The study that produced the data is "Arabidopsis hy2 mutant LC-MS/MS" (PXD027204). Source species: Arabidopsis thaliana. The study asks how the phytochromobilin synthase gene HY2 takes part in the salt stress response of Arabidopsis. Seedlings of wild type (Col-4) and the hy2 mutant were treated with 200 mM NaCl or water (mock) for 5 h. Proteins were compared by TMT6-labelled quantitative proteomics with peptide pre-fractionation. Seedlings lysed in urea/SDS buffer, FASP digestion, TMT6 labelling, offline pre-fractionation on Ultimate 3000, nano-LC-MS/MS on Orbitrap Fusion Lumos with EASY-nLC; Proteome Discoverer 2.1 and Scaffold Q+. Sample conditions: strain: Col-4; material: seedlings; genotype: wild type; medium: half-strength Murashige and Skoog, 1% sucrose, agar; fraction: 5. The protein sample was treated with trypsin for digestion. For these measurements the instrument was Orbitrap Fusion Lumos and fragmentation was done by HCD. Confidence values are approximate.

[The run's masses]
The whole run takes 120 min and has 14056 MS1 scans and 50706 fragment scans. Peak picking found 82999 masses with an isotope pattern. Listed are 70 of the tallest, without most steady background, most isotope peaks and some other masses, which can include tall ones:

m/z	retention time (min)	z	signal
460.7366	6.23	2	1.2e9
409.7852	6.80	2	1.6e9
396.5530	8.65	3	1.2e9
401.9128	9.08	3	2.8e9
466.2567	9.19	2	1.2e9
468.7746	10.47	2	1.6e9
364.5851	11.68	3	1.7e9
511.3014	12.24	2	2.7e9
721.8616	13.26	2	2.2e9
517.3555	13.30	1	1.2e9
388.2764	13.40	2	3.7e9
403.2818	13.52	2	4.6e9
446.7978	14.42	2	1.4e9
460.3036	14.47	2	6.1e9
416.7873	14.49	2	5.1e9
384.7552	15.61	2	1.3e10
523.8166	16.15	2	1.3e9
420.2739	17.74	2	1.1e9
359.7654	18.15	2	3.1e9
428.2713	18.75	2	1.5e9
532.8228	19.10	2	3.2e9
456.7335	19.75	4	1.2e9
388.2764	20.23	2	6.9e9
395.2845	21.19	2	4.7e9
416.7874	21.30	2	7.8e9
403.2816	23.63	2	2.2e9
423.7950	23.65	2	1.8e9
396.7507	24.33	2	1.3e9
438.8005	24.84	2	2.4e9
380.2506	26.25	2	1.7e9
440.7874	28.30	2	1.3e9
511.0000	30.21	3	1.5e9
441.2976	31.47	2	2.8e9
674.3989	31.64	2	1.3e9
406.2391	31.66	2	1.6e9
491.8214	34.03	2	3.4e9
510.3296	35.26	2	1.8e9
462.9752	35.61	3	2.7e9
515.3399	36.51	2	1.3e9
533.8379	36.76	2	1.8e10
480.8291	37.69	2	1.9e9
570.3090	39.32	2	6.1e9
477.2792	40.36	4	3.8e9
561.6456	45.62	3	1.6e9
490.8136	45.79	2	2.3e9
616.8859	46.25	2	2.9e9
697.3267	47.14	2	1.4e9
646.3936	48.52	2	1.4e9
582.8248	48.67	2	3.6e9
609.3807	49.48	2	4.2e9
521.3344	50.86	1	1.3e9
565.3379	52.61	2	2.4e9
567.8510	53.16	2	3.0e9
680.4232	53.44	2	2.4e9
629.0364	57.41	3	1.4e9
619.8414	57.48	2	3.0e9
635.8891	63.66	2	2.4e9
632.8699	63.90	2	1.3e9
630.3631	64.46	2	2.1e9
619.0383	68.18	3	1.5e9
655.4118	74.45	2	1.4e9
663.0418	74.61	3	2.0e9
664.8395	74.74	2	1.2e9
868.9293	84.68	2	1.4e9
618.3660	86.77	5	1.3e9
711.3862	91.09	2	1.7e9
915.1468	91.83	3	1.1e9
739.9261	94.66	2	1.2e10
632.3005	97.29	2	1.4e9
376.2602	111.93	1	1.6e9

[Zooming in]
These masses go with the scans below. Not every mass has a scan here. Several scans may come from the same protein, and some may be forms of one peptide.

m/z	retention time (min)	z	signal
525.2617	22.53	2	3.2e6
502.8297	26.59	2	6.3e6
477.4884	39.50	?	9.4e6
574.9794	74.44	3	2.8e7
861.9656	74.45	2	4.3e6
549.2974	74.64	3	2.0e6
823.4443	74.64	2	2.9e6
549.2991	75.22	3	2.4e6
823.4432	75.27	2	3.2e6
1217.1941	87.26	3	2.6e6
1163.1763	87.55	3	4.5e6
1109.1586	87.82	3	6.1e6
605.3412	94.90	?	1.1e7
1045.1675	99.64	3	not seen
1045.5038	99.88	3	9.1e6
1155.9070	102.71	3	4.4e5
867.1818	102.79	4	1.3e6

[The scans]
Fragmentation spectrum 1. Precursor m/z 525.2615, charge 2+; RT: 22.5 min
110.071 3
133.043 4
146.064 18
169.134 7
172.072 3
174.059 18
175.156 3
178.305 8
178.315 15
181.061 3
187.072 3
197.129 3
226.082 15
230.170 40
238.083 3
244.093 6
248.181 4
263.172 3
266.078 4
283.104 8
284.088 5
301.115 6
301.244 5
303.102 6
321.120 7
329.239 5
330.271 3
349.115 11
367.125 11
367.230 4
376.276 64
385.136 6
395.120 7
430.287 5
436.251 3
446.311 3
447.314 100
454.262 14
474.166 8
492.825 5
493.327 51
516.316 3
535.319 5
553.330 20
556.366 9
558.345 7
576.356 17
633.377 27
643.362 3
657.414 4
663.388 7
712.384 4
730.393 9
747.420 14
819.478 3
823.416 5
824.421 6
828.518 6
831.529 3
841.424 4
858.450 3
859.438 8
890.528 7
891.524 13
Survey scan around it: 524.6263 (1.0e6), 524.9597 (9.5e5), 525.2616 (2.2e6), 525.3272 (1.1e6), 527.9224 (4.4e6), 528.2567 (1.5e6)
Peak assignments:
ion	m/z
y2	447.314
y1	376.276
whole tag	230.170
y4	633.377
b1	174.059
a1	146.064
y3	576.356
internal EN-H2O	226.082
y5	747.420
y5-NH3	730.393
internal ENG-H2O	283.104
b4	474.166
y6-NH3	859.438
y3-H2O	558.345
internal EN	244.093
internal ENG	301.115
b2	303.102
y2-NH3	430.287
internal GE	187.072
internal NG	172.072
y6-H2O	858.450
Peptide matches:
- (ac)-MENGEAK(tmt) [almost certain, 99%]
Protein: 12-oxophytodienoate reductase 1 (OPR1, Q8LAH7)

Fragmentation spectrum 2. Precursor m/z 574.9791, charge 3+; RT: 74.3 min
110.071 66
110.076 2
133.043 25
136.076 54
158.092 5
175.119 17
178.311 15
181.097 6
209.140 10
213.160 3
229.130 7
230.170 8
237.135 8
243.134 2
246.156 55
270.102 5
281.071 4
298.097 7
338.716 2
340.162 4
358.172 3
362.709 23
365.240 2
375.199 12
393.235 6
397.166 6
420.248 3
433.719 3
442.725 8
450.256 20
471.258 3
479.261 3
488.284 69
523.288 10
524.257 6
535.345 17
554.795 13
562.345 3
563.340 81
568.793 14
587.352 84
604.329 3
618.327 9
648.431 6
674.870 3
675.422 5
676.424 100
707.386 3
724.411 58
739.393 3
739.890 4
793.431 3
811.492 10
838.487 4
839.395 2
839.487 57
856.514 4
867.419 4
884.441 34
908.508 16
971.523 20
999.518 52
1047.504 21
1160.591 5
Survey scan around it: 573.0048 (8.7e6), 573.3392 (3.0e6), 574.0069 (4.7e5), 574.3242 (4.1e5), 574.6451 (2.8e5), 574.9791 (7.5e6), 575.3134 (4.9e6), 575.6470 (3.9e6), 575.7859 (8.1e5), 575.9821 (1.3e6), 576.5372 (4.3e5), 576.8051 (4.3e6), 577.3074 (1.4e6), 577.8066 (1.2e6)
Peak assignments:
ion	m/z
b4	676.424
y5	587.352
b3	563.340
y4	488.284
imm H	110.071
y6	724.411
b5	839.487
y2	246.156
imm Y	136.076
b6	999.518
y7	884.441
imm C(cam)	133.043
y6²⁺	362.709
y8	1047.504
a6	971.523
b2	450.256
y1	175.119
a3	535.345
b7²⁺	568.793
y3	375.199
a5	811.492
internal HV-CO	209.140
b8²⁺	618.327
y7²⁺	442.725
internal HV	237.135
whole tag	230.170
internal C(cam)H	298.097
y2-NH3	229.130
y8²⁺	524.257
b1	393.235
internal C(cam)HV	397.166
a4	648.431
internal C(cam)H-CO	270.102
y9	1160.591
y1-NH3	158.092
b10²⁺ iso1	739.890
y7-NH3	867.419
internal VI	213.160
y7-H2O²⁺	433.719
b10²⁺	739.393
y6-NH3	707.386
b9²⁺	674.870
y3-NH3	358.172
internal HVIE	479.261
y4-NH3	471.258
a1	365.240
internal IE	243.134
Peptide matches:
- (tmt)-YGILYC(cam)HVIEAR [almost certain, 99%]
Protein: 12-oxophytodienoate reductase 1 (OPR1, Q8LAH7)

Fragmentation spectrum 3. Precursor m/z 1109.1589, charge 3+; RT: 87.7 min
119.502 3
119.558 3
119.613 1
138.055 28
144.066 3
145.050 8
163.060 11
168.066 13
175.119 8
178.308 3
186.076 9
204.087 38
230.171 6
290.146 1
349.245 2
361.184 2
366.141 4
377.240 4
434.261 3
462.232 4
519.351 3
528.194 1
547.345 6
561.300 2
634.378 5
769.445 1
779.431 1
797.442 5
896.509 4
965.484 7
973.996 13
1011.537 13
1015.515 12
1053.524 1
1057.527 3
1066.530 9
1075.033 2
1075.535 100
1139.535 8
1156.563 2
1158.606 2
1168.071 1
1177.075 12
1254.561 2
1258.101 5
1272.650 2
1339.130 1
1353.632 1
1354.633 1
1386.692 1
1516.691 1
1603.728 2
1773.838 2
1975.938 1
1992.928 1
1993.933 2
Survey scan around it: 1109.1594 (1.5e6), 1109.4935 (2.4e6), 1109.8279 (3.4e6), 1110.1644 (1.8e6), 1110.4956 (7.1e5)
Peak assignments:
ion	m/z
Y1²⁺	1075.535
oxonium HexNAc	204.087
oxonium HexNAc fragment	138.055
b7	1011.537
oxonium HexNAc-2H2O	168.066
Y0²⁺	973.996
Y2²⁺	1177.075
oxonium HexNAc-H2O	186.076
y1	175.119
whole tag	230.171
b3	547.345
b4	634.378
b5	797.442
Y3²⁺	1258.101
b1	377.240
oxonium HexHexNAc	366.141
b6	896.509
y4	462.232
b2	434.261
a3	519.351
oxonium HexNAc fragment	144.066
a1	349.245
b8	1158.606
y3	361.184
b9	1272.650
y5	561.300
b10	1386.692
a5	769.445
Y4²⁺	1339.130
y2	290.146
oxonium Hex2HexNAc	528.194
b5-H2O	779.431
Peptide matches:
- (tmt)-FGLSYVDFNN(HexNAc2Hex6)VTADR [highly likely, 90%]
Protein: Myrosinase 2 (TGG2, Q9C5C2)

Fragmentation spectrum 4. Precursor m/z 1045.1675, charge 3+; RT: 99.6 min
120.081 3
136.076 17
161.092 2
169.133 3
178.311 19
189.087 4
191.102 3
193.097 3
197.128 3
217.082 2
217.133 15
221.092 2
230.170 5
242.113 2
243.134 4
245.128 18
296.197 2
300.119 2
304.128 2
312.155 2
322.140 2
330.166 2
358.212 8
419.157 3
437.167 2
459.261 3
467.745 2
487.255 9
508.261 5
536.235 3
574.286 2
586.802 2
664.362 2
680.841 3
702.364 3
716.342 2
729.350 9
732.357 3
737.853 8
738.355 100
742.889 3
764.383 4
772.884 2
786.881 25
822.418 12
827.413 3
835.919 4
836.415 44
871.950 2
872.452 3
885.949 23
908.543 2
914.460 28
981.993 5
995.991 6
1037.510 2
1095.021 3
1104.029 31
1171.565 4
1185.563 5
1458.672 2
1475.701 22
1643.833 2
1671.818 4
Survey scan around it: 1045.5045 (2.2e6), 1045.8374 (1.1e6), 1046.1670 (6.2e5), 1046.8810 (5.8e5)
Peak assignments:
ion	m/z
b10²⁺	738.355
b12²⁺	836.415
b17²⁺	1104.029
b14²⁺	914.460
b11²⁺	786.881
b13²⁺	885.949
b10	1475.701
internal PF	245.128
imm Y	136.076
internal PF-CO	217.133
b10-H2O²⁺	729.350
internal PFLE	487.255
internal PFL	358.212
b15²⁺	995.991
b18²⁺	1185.563
b2	508.261
whole tag	230.170
y7	764.383
internal TS	189.087
b12	1671.818
internal LE	243.134
b17-H2O²⁺	1095.021
y2	191.102
internal GY-CO	193.097
b12-H2O²⁺	827.413
internal PV-CO	169.133
internal PV	197.128
imm F	120.081
b9²⁺	680.841
internal GYTD	437.167
internal GYT-H2O	304.128
b10-NH3	1458.672
a12	1643.833
b16-H2O²⁺	1037.510
b3	664.362
internal PFLES	574.286
internal GY	221.092
internal TD	217.082
b7²⁺	586.802
internal SDP	300.119
internal TS-CO	161.092
internal LES	330.166
internal GYT	322.140
internal PVV	296.197
internal DPV	312.155
Peptide matches:
- (tmt)-YDRPTFYTSDPVVGYTDYPFLESTA [almost certain, 99%]
Protein: 12-oxophytodienoate reductase 1 (OPR1, Q8LAH7)

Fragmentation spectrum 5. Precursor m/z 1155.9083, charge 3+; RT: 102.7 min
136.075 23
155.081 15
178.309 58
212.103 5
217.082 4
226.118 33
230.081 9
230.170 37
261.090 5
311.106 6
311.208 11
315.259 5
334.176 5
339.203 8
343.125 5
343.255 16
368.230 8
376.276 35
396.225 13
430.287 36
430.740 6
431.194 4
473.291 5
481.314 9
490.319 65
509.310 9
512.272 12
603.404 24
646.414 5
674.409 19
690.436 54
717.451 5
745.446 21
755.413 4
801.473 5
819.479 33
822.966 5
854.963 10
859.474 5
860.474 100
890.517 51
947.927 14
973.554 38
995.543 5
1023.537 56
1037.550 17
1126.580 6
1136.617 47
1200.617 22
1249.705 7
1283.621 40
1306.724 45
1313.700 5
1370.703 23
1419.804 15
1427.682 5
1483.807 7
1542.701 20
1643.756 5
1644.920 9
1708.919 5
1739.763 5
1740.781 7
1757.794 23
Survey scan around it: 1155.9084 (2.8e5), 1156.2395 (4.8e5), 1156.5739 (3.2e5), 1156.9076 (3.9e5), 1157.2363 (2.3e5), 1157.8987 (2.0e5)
Peak assignments:
ion	m/z
b6	860.474
y2	490.319
b7	1023.537
y4	690.436
y6	890.517
y8-CH4SO	1136.617
y10-CH4SO	1306.724
b9	1283.621
y7-CH4SO	973.554
whole tag	230.170
b2	430.287
y1	376.276
y5	819.479
internal PGA	226.118
y3	603.404
b14	1757.794
imm Y	136.075
y8	1200.617
b5	745.446
b12	1542.701
b4	674.409
y7	1037.550
b1	343.255
internal PG	155.081
y11-CH4SO	1419.804
internal PGALG	396.225
y14²⁺	854.963
y14-CH4SO	1644.920
internal PGALGL	509.310
internal PGAL	339.203
y9-CH4SO	1249.705
b14-NH3	1740.781
y11	1483.807
internal YM(ox)	311.106
a7	995.543
internal NP	212.103
y14	1708.919
b13	1643.756
internal ME	261.090
a4	646.414
internal GLY	334.176
y5-H2O	801.473
a1	315.259
y9	1313.700
y14-CH4SO²⁺	822.966
a5	717.451
b11	1427.682
y2-NH3	473.291
internal ES	217.082
internal PFAD	431.194
Peptide matches:
- (tmt)-LSPFADYMESGDTNPGALGLYM(ox)AESLNK(tmt) [almost certain, 99%]
Protein: 12-oxophytodienoate reductase 1 (OPR1, Q8LAH7)

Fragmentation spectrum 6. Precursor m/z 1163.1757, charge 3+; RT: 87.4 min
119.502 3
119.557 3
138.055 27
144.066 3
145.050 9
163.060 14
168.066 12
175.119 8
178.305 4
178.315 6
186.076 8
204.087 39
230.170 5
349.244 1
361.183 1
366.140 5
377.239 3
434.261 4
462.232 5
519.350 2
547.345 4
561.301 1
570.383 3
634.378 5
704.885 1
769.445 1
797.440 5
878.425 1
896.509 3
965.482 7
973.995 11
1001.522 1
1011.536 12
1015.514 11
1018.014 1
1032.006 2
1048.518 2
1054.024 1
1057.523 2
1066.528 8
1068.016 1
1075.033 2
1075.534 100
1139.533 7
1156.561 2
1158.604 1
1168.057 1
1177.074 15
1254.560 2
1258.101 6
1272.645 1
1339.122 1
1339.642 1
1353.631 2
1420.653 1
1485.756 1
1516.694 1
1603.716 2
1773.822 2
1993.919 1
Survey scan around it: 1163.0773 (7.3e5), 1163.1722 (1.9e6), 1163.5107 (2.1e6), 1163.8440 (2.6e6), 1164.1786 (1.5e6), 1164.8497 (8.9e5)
Peak assignments:
ion	m/z
Y1²⁺	1075.534
oxonium HexNAc	204.087
oxonium HexNAc fragment	138.055
Y2²⁺	1177.074
oxonium HexNAc-2H2O	168.066
b7	1011.536
Y0²⁺	973.995
oxonium HexNAc-H2O	186.076
y1	175.119
Y3²⁺	1258.101
b5	797.440
whole tag	230.170
b4	634.378
oxonium HexHexNAc	366.140
y4	462.232
b3	547.345
b2	434.261
b1	377.239
b6	896.509
oxonium HexNAc fragment	144.066
a3	519.350
y3	361.183
Y4²⁺	1339.122
y5	561.301
a1	349.244
b9	1272.645
b8	1158.604
b11	1485.756
a5	769.445
Peptide matches:
- (tmt)-FGLSYVDFNN(HexNAc2Hex7)VTADR [highly likely, 90%]
Protein: Myrosinase 2 (TGG2, Q9C5C2)

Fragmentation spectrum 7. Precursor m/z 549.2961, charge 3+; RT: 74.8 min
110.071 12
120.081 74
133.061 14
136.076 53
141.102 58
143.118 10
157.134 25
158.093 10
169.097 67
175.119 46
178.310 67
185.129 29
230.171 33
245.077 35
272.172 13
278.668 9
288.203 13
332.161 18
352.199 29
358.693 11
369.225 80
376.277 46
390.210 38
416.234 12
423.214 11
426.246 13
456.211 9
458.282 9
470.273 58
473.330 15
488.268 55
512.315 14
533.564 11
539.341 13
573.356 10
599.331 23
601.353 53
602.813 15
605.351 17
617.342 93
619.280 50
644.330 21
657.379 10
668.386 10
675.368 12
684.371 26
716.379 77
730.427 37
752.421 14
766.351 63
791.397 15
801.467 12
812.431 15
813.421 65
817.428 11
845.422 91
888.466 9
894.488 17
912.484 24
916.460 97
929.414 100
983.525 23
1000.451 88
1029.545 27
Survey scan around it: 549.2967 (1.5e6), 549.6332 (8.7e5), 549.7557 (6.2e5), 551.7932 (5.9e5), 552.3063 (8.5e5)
Peak assignments:
ion	m/z
b7	916.460
y5	617.342
b6	845.422
y3	369.225
b5	716.379
imm F	120.081
y4	470.273
b3	488.268
b4	601.353
y1	175.119
y6	730.427
internal DE	245.077
whole tag	230.171
internal AL	185.129
y3-NH3	352.199
b8	1029.545
internal AL-CO	157.134
y5-H2O	599.331
y2	272.172
y7	801.467
a6	817.428
y1-NH3	158.093
a4	573.356
a7	888.466
Peptide matches:
- (tmt)-SNGIDEALFTPPR [almost certain, 99%]
Protein: 12-oxophytodienoate reductase 1 (OPR1, Q8LAH7)

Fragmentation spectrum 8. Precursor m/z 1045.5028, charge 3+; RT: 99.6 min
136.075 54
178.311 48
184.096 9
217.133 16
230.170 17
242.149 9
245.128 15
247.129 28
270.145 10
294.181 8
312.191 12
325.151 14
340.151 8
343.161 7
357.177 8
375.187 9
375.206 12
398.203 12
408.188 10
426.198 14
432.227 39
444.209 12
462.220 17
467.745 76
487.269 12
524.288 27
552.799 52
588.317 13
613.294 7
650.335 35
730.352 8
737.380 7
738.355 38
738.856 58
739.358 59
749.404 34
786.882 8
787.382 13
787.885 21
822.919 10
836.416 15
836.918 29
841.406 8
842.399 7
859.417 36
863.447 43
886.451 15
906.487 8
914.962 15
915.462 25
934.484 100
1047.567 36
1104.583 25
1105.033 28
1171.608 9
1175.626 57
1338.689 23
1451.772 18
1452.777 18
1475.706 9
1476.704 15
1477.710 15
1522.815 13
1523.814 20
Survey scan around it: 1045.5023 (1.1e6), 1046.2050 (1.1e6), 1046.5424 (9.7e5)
Peak assignments:
ion	m/z
b10²⁺ iso2	739.358
b10²⁺ iso1	738.856
imm Y	136.075
b10²⁺	738.355
b12²⁺ iso1	836.918
b11²⁺ iso2	787.885
whole tag	230.170
b12²⁺	836.416
b10 iso2	1477.710
b10 iso1	1476.704
b11²⁺ iso1	787.382
b10	1475.706
b11²⁺	786.882
Peptide matches:
- (tmt)-YDRPTFYTSDPVVGYTDYPFLESTA via the M+1 peak [about even, 55%]
Protein: 12-oxophytodienoate reductase 1 (OPR1, Q8LAH7), if the peptide is right

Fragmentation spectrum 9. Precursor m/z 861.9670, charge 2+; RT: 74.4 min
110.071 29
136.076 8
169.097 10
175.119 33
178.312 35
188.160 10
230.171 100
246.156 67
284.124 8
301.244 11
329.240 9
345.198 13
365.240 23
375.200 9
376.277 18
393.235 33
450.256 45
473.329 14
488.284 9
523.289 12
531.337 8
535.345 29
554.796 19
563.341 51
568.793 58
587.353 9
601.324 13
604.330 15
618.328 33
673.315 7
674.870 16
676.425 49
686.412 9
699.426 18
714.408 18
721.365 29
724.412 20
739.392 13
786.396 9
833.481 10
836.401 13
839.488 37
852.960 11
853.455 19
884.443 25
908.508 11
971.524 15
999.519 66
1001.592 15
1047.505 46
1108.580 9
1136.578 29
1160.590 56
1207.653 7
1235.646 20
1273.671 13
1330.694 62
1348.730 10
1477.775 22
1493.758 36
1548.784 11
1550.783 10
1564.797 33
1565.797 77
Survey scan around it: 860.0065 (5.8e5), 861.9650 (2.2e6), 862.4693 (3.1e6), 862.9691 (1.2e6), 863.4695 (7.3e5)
The same neutral mass as scan 2, in a different charge state and at about the same time. The peaks in common include scan 2's y2, y3, y4, y5, y6, y7, y8 and y9.
Peak assignments:
ion	m/z
whole tag	230.171
y2	246.156
b6	999.519
y11	1330.694
b7²⁺	568.793
y9	1160.590
b3	563.341
b4	676.425
y8	1047.505
b2	450.256
b5	839.488
y1	175.119
b8²⁺	618.328
b1	393.235
a3	535.345
imm H	110.071
b7	1136.578
y7	884.443
a1	365.240
b10	1477.775
b8	1235.646
y6	724.412
parent-NH3²⁺	853.455
b9²⁺	674.870
a6	971.524
y10	1273.671
b10²⁺	739.392
parent-H2O²⁺	852.960
b9	1348.730
y4	488.284
a7	1108.580
y3	375.200
y5	587.353
imm Y	136.076
a8	1207.653
Peptide matches:
- (tmt)-YGILYC(cam)HVIEAR [almost certain, 99%]
Protein: 12-oxophytodienoate reductase 1 (OPR1, Q8LAH7)

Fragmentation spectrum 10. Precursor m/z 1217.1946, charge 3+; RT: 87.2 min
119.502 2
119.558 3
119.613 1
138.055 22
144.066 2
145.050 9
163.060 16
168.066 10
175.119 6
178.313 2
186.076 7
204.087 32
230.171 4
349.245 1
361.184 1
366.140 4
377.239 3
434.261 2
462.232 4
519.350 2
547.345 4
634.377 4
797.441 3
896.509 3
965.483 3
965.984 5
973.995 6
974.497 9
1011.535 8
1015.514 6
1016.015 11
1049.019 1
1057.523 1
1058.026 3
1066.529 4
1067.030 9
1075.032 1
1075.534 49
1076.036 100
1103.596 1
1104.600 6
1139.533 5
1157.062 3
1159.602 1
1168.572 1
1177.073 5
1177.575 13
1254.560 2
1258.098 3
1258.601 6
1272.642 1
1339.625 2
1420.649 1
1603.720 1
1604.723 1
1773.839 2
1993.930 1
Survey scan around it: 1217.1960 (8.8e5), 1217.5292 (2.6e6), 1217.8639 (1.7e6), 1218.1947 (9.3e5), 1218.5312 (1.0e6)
Peak assignments:
ion	m/z
Y1²⁺ iso1	1076.036
Y1²⁺	1075.534
oxonium HexNAc	204.087
oxonium HexNAc fragment	138.055
Y2²⁺ iso1	1177.575
oxonium HexNAc-2H2O	168.066
Y0²⁺ iso1	974.497
b7	1011.535
oxonium HexNAc-H2O	186.076
y1	175.119
Y0²⁺	973.995
Y3²⁺ iso1	1258.601
Y2²⁺	1177.073
b4	634.377
whole tag	230.171
oxonium HexHexNAc	366.140
y4	462.232
b3	547.345
b5	797.441
b6	896.509
b1	377.239
Y3²⁺	1258.098
b2	434.261
oxonium HexNAc fragment	144.066
a3	519.350
a1	349.245
y3	361.184
b9	1272.642
Peptide matches:
- (tmt)-FGLSYVDFNN(HexNAc2Hex8)VTADR [highly likely, 90%]
Protein: Myrosinase 2 (TGG2, Q9C5C2)

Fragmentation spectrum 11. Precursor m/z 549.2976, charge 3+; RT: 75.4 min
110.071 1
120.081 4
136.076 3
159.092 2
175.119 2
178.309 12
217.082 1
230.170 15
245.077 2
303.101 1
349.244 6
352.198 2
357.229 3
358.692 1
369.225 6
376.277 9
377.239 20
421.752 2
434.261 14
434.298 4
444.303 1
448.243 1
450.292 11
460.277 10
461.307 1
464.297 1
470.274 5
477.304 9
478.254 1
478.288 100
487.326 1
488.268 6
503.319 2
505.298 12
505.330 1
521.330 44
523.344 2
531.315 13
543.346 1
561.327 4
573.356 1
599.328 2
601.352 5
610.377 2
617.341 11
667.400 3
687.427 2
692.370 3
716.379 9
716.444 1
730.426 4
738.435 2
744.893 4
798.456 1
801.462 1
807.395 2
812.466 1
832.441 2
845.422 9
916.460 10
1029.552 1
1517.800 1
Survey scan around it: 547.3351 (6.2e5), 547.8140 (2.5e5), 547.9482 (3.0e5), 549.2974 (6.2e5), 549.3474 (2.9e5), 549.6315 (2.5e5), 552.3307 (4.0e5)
Same precursor as scan 7. The peaks in common include that scan's b7, b8, y1, y3, y4, y5, y6 and y7.
Peak assignments:
ion	m/z
whole tag	230.170
y5	617.341
a3	460.277
b7	916.460
b6	845.422
b5	716.379
y3	369.225
b3	488.268
y4	470.274
b4	601.352
imm F	120.081
y6	730.426
y3-NH3	352.198
y1	175.119
y5-H2O	599.328
a4	573.356
y7	801.462
b8	1029.552
Peptide matches:
- (tmt)-SNGIDEALFTPPR [almost certain, 99%]
Protein: 12-oxophytodienoate reductase 1 (OPR1, Q8LAH7)

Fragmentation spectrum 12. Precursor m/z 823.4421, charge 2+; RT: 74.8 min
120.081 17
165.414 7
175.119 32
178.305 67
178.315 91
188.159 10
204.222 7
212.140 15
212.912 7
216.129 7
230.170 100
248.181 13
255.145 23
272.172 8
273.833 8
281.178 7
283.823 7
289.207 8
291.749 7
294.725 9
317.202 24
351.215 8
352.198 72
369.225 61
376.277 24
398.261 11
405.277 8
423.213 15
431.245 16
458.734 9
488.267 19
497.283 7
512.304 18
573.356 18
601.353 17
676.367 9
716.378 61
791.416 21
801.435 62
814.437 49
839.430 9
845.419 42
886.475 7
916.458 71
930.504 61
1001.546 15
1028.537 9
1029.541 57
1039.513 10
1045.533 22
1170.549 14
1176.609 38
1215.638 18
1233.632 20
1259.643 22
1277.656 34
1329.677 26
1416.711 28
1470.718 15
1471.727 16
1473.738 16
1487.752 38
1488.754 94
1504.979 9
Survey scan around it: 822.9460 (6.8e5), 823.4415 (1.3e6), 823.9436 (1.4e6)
The same neutral mass as scan 11, at another charge. The peaks in common include that scan's b3, b4, b5, b6, b7, b8, y1 and y3.
Peak assignments:
ion	m/z
whole tag	230.170
y3-NH3	352.198
b7	916.458
b5	716.378
y3	369.225
y8	930.504
b8	1029.541
parent-H2O²⁺	814.437
b6	845.419
b9	1176.609
b10	1277.656
y1	175.119
y12	1329.677
b1	317.202
y2-NH3	255.145
b10-H2O	1259.643
y9	1045.533
b3	488.267
y11	1215.638
a4	573.356
b4	601.353
imm F	120.081
b2	431.245
a8	1001.546
y3-H2O	351.215
a1	289.207
y2	272.172
Peptide matches:
- (tmt)-SNGIDEALFTPPR [almost certain, 99%]
Protein: 12-oxophytodienoate reductase 1 (OPR1, Q8LAH7)

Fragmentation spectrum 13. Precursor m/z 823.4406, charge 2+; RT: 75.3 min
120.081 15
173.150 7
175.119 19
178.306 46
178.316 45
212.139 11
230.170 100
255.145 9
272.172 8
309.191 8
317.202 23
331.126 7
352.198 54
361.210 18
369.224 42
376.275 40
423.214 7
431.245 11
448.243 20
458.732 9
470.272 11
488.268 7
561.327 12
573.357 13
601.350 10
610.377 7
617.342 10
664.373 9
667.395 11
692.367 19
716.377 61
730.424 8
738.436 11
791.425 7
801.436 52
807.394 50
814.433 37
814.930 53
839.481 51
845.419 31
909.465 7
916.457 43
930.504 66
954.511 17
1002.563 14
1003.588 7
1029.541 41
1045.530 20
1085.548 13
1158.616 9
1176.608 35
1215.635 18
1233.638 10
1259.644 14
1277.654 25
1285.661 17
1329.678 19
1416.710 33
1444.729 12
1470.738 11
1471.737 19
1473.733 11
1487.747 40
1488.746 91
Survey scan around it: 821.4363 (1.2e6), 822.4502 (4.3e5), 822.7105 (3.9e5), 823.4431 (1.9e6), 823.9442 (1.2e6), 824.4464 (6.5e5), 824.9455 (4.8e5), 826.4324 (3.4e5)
Same neutral mass as scan 7, in a different charge state and at about the same time. Shared peaks include scan 7's b7, b8, y1, y2, y3, y4, y5 and y6.
Peak assignments:
ion	m/z
whole tag	230.170
y8	930.504
b5	716.377
y3-NH3	352.198
parent-NH3²⁺	814.930
b7	916.457
y3	369.224
b8	1029.541
parent-H2O²⁺	814.433
b9	1176.608
b6	845.419
b10	1277.654
b1	317.202
y9	1045.530
y12	1329.678
y1	175.119
y11	1215.635
imm F	120.081
b10-H2O	1259.644
a4	573.357
b2	431.245
y4	470.272
b4	601.350
y5	617.342
y2-NH3	255.145
y10	1158.616
y2	272.172
y6	730.424
b3	488.268
Peptide matches:
- (tmt)-SNGIDEALFTPPR [almost certain, 99%]
Protein: 12-oxophytodienoate reductase 1 (OPR1, Q8LAH7)

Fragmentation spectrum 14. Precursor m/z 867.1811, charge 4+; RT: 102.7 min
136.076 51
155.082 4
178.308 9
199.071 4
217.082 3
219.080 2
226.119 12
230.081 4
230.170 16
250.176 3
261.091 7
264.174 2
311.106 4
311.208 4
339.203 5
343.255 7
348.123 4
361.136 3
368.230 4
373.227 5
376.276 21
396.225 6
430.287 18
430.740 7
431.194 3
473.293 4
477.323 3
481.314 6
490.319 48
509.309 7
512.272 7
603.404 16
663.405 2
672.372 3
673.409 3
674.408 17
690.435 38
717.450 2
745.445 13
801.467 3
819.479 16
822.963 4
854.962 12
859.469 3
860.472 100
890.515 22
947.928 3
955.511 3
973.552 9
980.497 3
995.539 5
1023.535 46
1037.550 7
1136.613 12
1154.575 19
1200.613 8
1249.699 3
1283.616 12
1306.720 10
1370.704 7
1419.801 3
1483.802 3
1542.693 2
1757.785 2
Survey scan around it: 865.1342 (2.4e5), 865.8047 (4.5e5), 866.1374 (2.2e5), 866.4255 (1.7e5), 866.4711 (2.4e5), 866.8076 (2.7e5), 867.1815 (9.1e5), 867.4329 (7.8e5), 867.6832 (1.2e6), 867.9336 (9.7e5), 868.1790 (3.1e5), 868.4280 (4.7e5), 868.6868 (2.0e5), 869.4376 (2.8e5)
Same neutral mass as scan 5, at another charge and at about the same time. The peaks in common include that scan's y3, y4, y5, y6, y7, y8, y11 and y14²⁺.
Peak assignments:
ion	m/z
b6	860.472
imm Y	136.076
y2	490.319
b7	1023.535
y4	690.435
y6	890.515
y1	376.276
b8	1154.575
b2	430.287
b4	674.408
whole tag	230.170
y3	603.404
y5	819.479
b5	745.445
b9	1283.616
internal PGA	226.119
y8-CH4SO	1136.613
y14²⁺	854.962
y10-CH4SO	1306.720
y7-CH4SO	973.552
y8	1200.613
internal ME	261.091
b1	343.255
y7	1037.550
internal PGALGL	509.309
internal PGALG	396.225
internal PGAL	339.203
a7	995.539
internal PG	155.082
y14-CH4SO²⁺	822.963
internal MES	348.123
y2-NH3	473.293
internal ES-H2O	199.071
internal YM(ox)	311.106
y5-H2O	801.467
internal PFAD	431.194
y11-CH4SO	1419.801
y4-NH3	673.409
y9-CH4SO	1249.699
internal ES	217.082
internal SGDT	361.136
y11	1483.802
b12	1542.693
b14	1757.785
internal M(ox)A	219.080
a5	717.450
Peptide matches:
- (tmt)-LSPFADYMESGDTNPGALGLYM(ox)AESLNK(tmt) [almost certain, 99%]
Protein: 12-oxophytodienoate reductase 1 (OPR1, Q8LAH7)

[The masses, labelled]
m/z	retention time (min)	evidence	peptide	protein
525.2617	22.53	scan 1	(ac)-MENGEAK(tmt)	OPR1
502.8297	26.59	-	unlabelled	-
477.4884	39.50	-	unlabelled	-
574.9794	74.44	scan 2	(tmt)-YGILYC(cam)HVIEAR	OPR1
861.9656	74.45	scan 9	(tmt)-YGILYC(cam)HVIEAR	OPR1
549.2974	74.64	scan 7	(tmt)-SNGIDEALFTPPR	OPR1
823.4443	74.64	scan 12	(tmt)-SNGIDEALFTPPR	OPR1
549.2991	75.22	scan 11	(tmt)-SNGIDEALFTPPR	OPR1
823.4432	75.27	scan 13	(tmt)-SNGIDEALFTPPR	OPR1
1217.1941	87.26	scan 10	(tmt)-FGLSYVDFNN(HexNAc2Hex8)VTADR	TGG2
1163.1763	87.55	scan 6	(tmt)-FGLSYVDFNN(HexNAc2Hex7)VTADR	TGG2
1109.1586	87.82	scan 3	(tmt)-FGLSYVDFNN(HexNAc2Hex6)VTADR	TGG2
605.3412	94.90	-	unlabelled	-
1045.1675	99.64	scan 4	(tmt)-YDRPTFYTSDPVVGYTDYPFLESTA	OPR1
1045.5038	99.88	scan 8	(tmt)-YDRPTFYTSDPVVGYTDYPFLESTA via the M+1 peak (uncertain)	OPR1, if the peptide is right
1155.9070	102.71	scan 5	(tmt)-LSPFADYMESGDTNPGALGLYM(ox)AESLNK(tmt)	OPR1
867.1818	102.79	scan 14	(tmt)-LSPFADYMESGDTNPGALGLYM(ox)AESLNK(tmt)	OPR1

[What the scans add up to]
- Scans 1, 2, 4, 5, 7, 9, 11, 12, 13 and 14: 5 peptides of 12-oxophytodienoate reductase 1 (OPR1, Q8LAH7). These scans cover residues 1-7, 139-151, 236-275 and 348-372 of its 372 residues. Scan 8 may belong here too.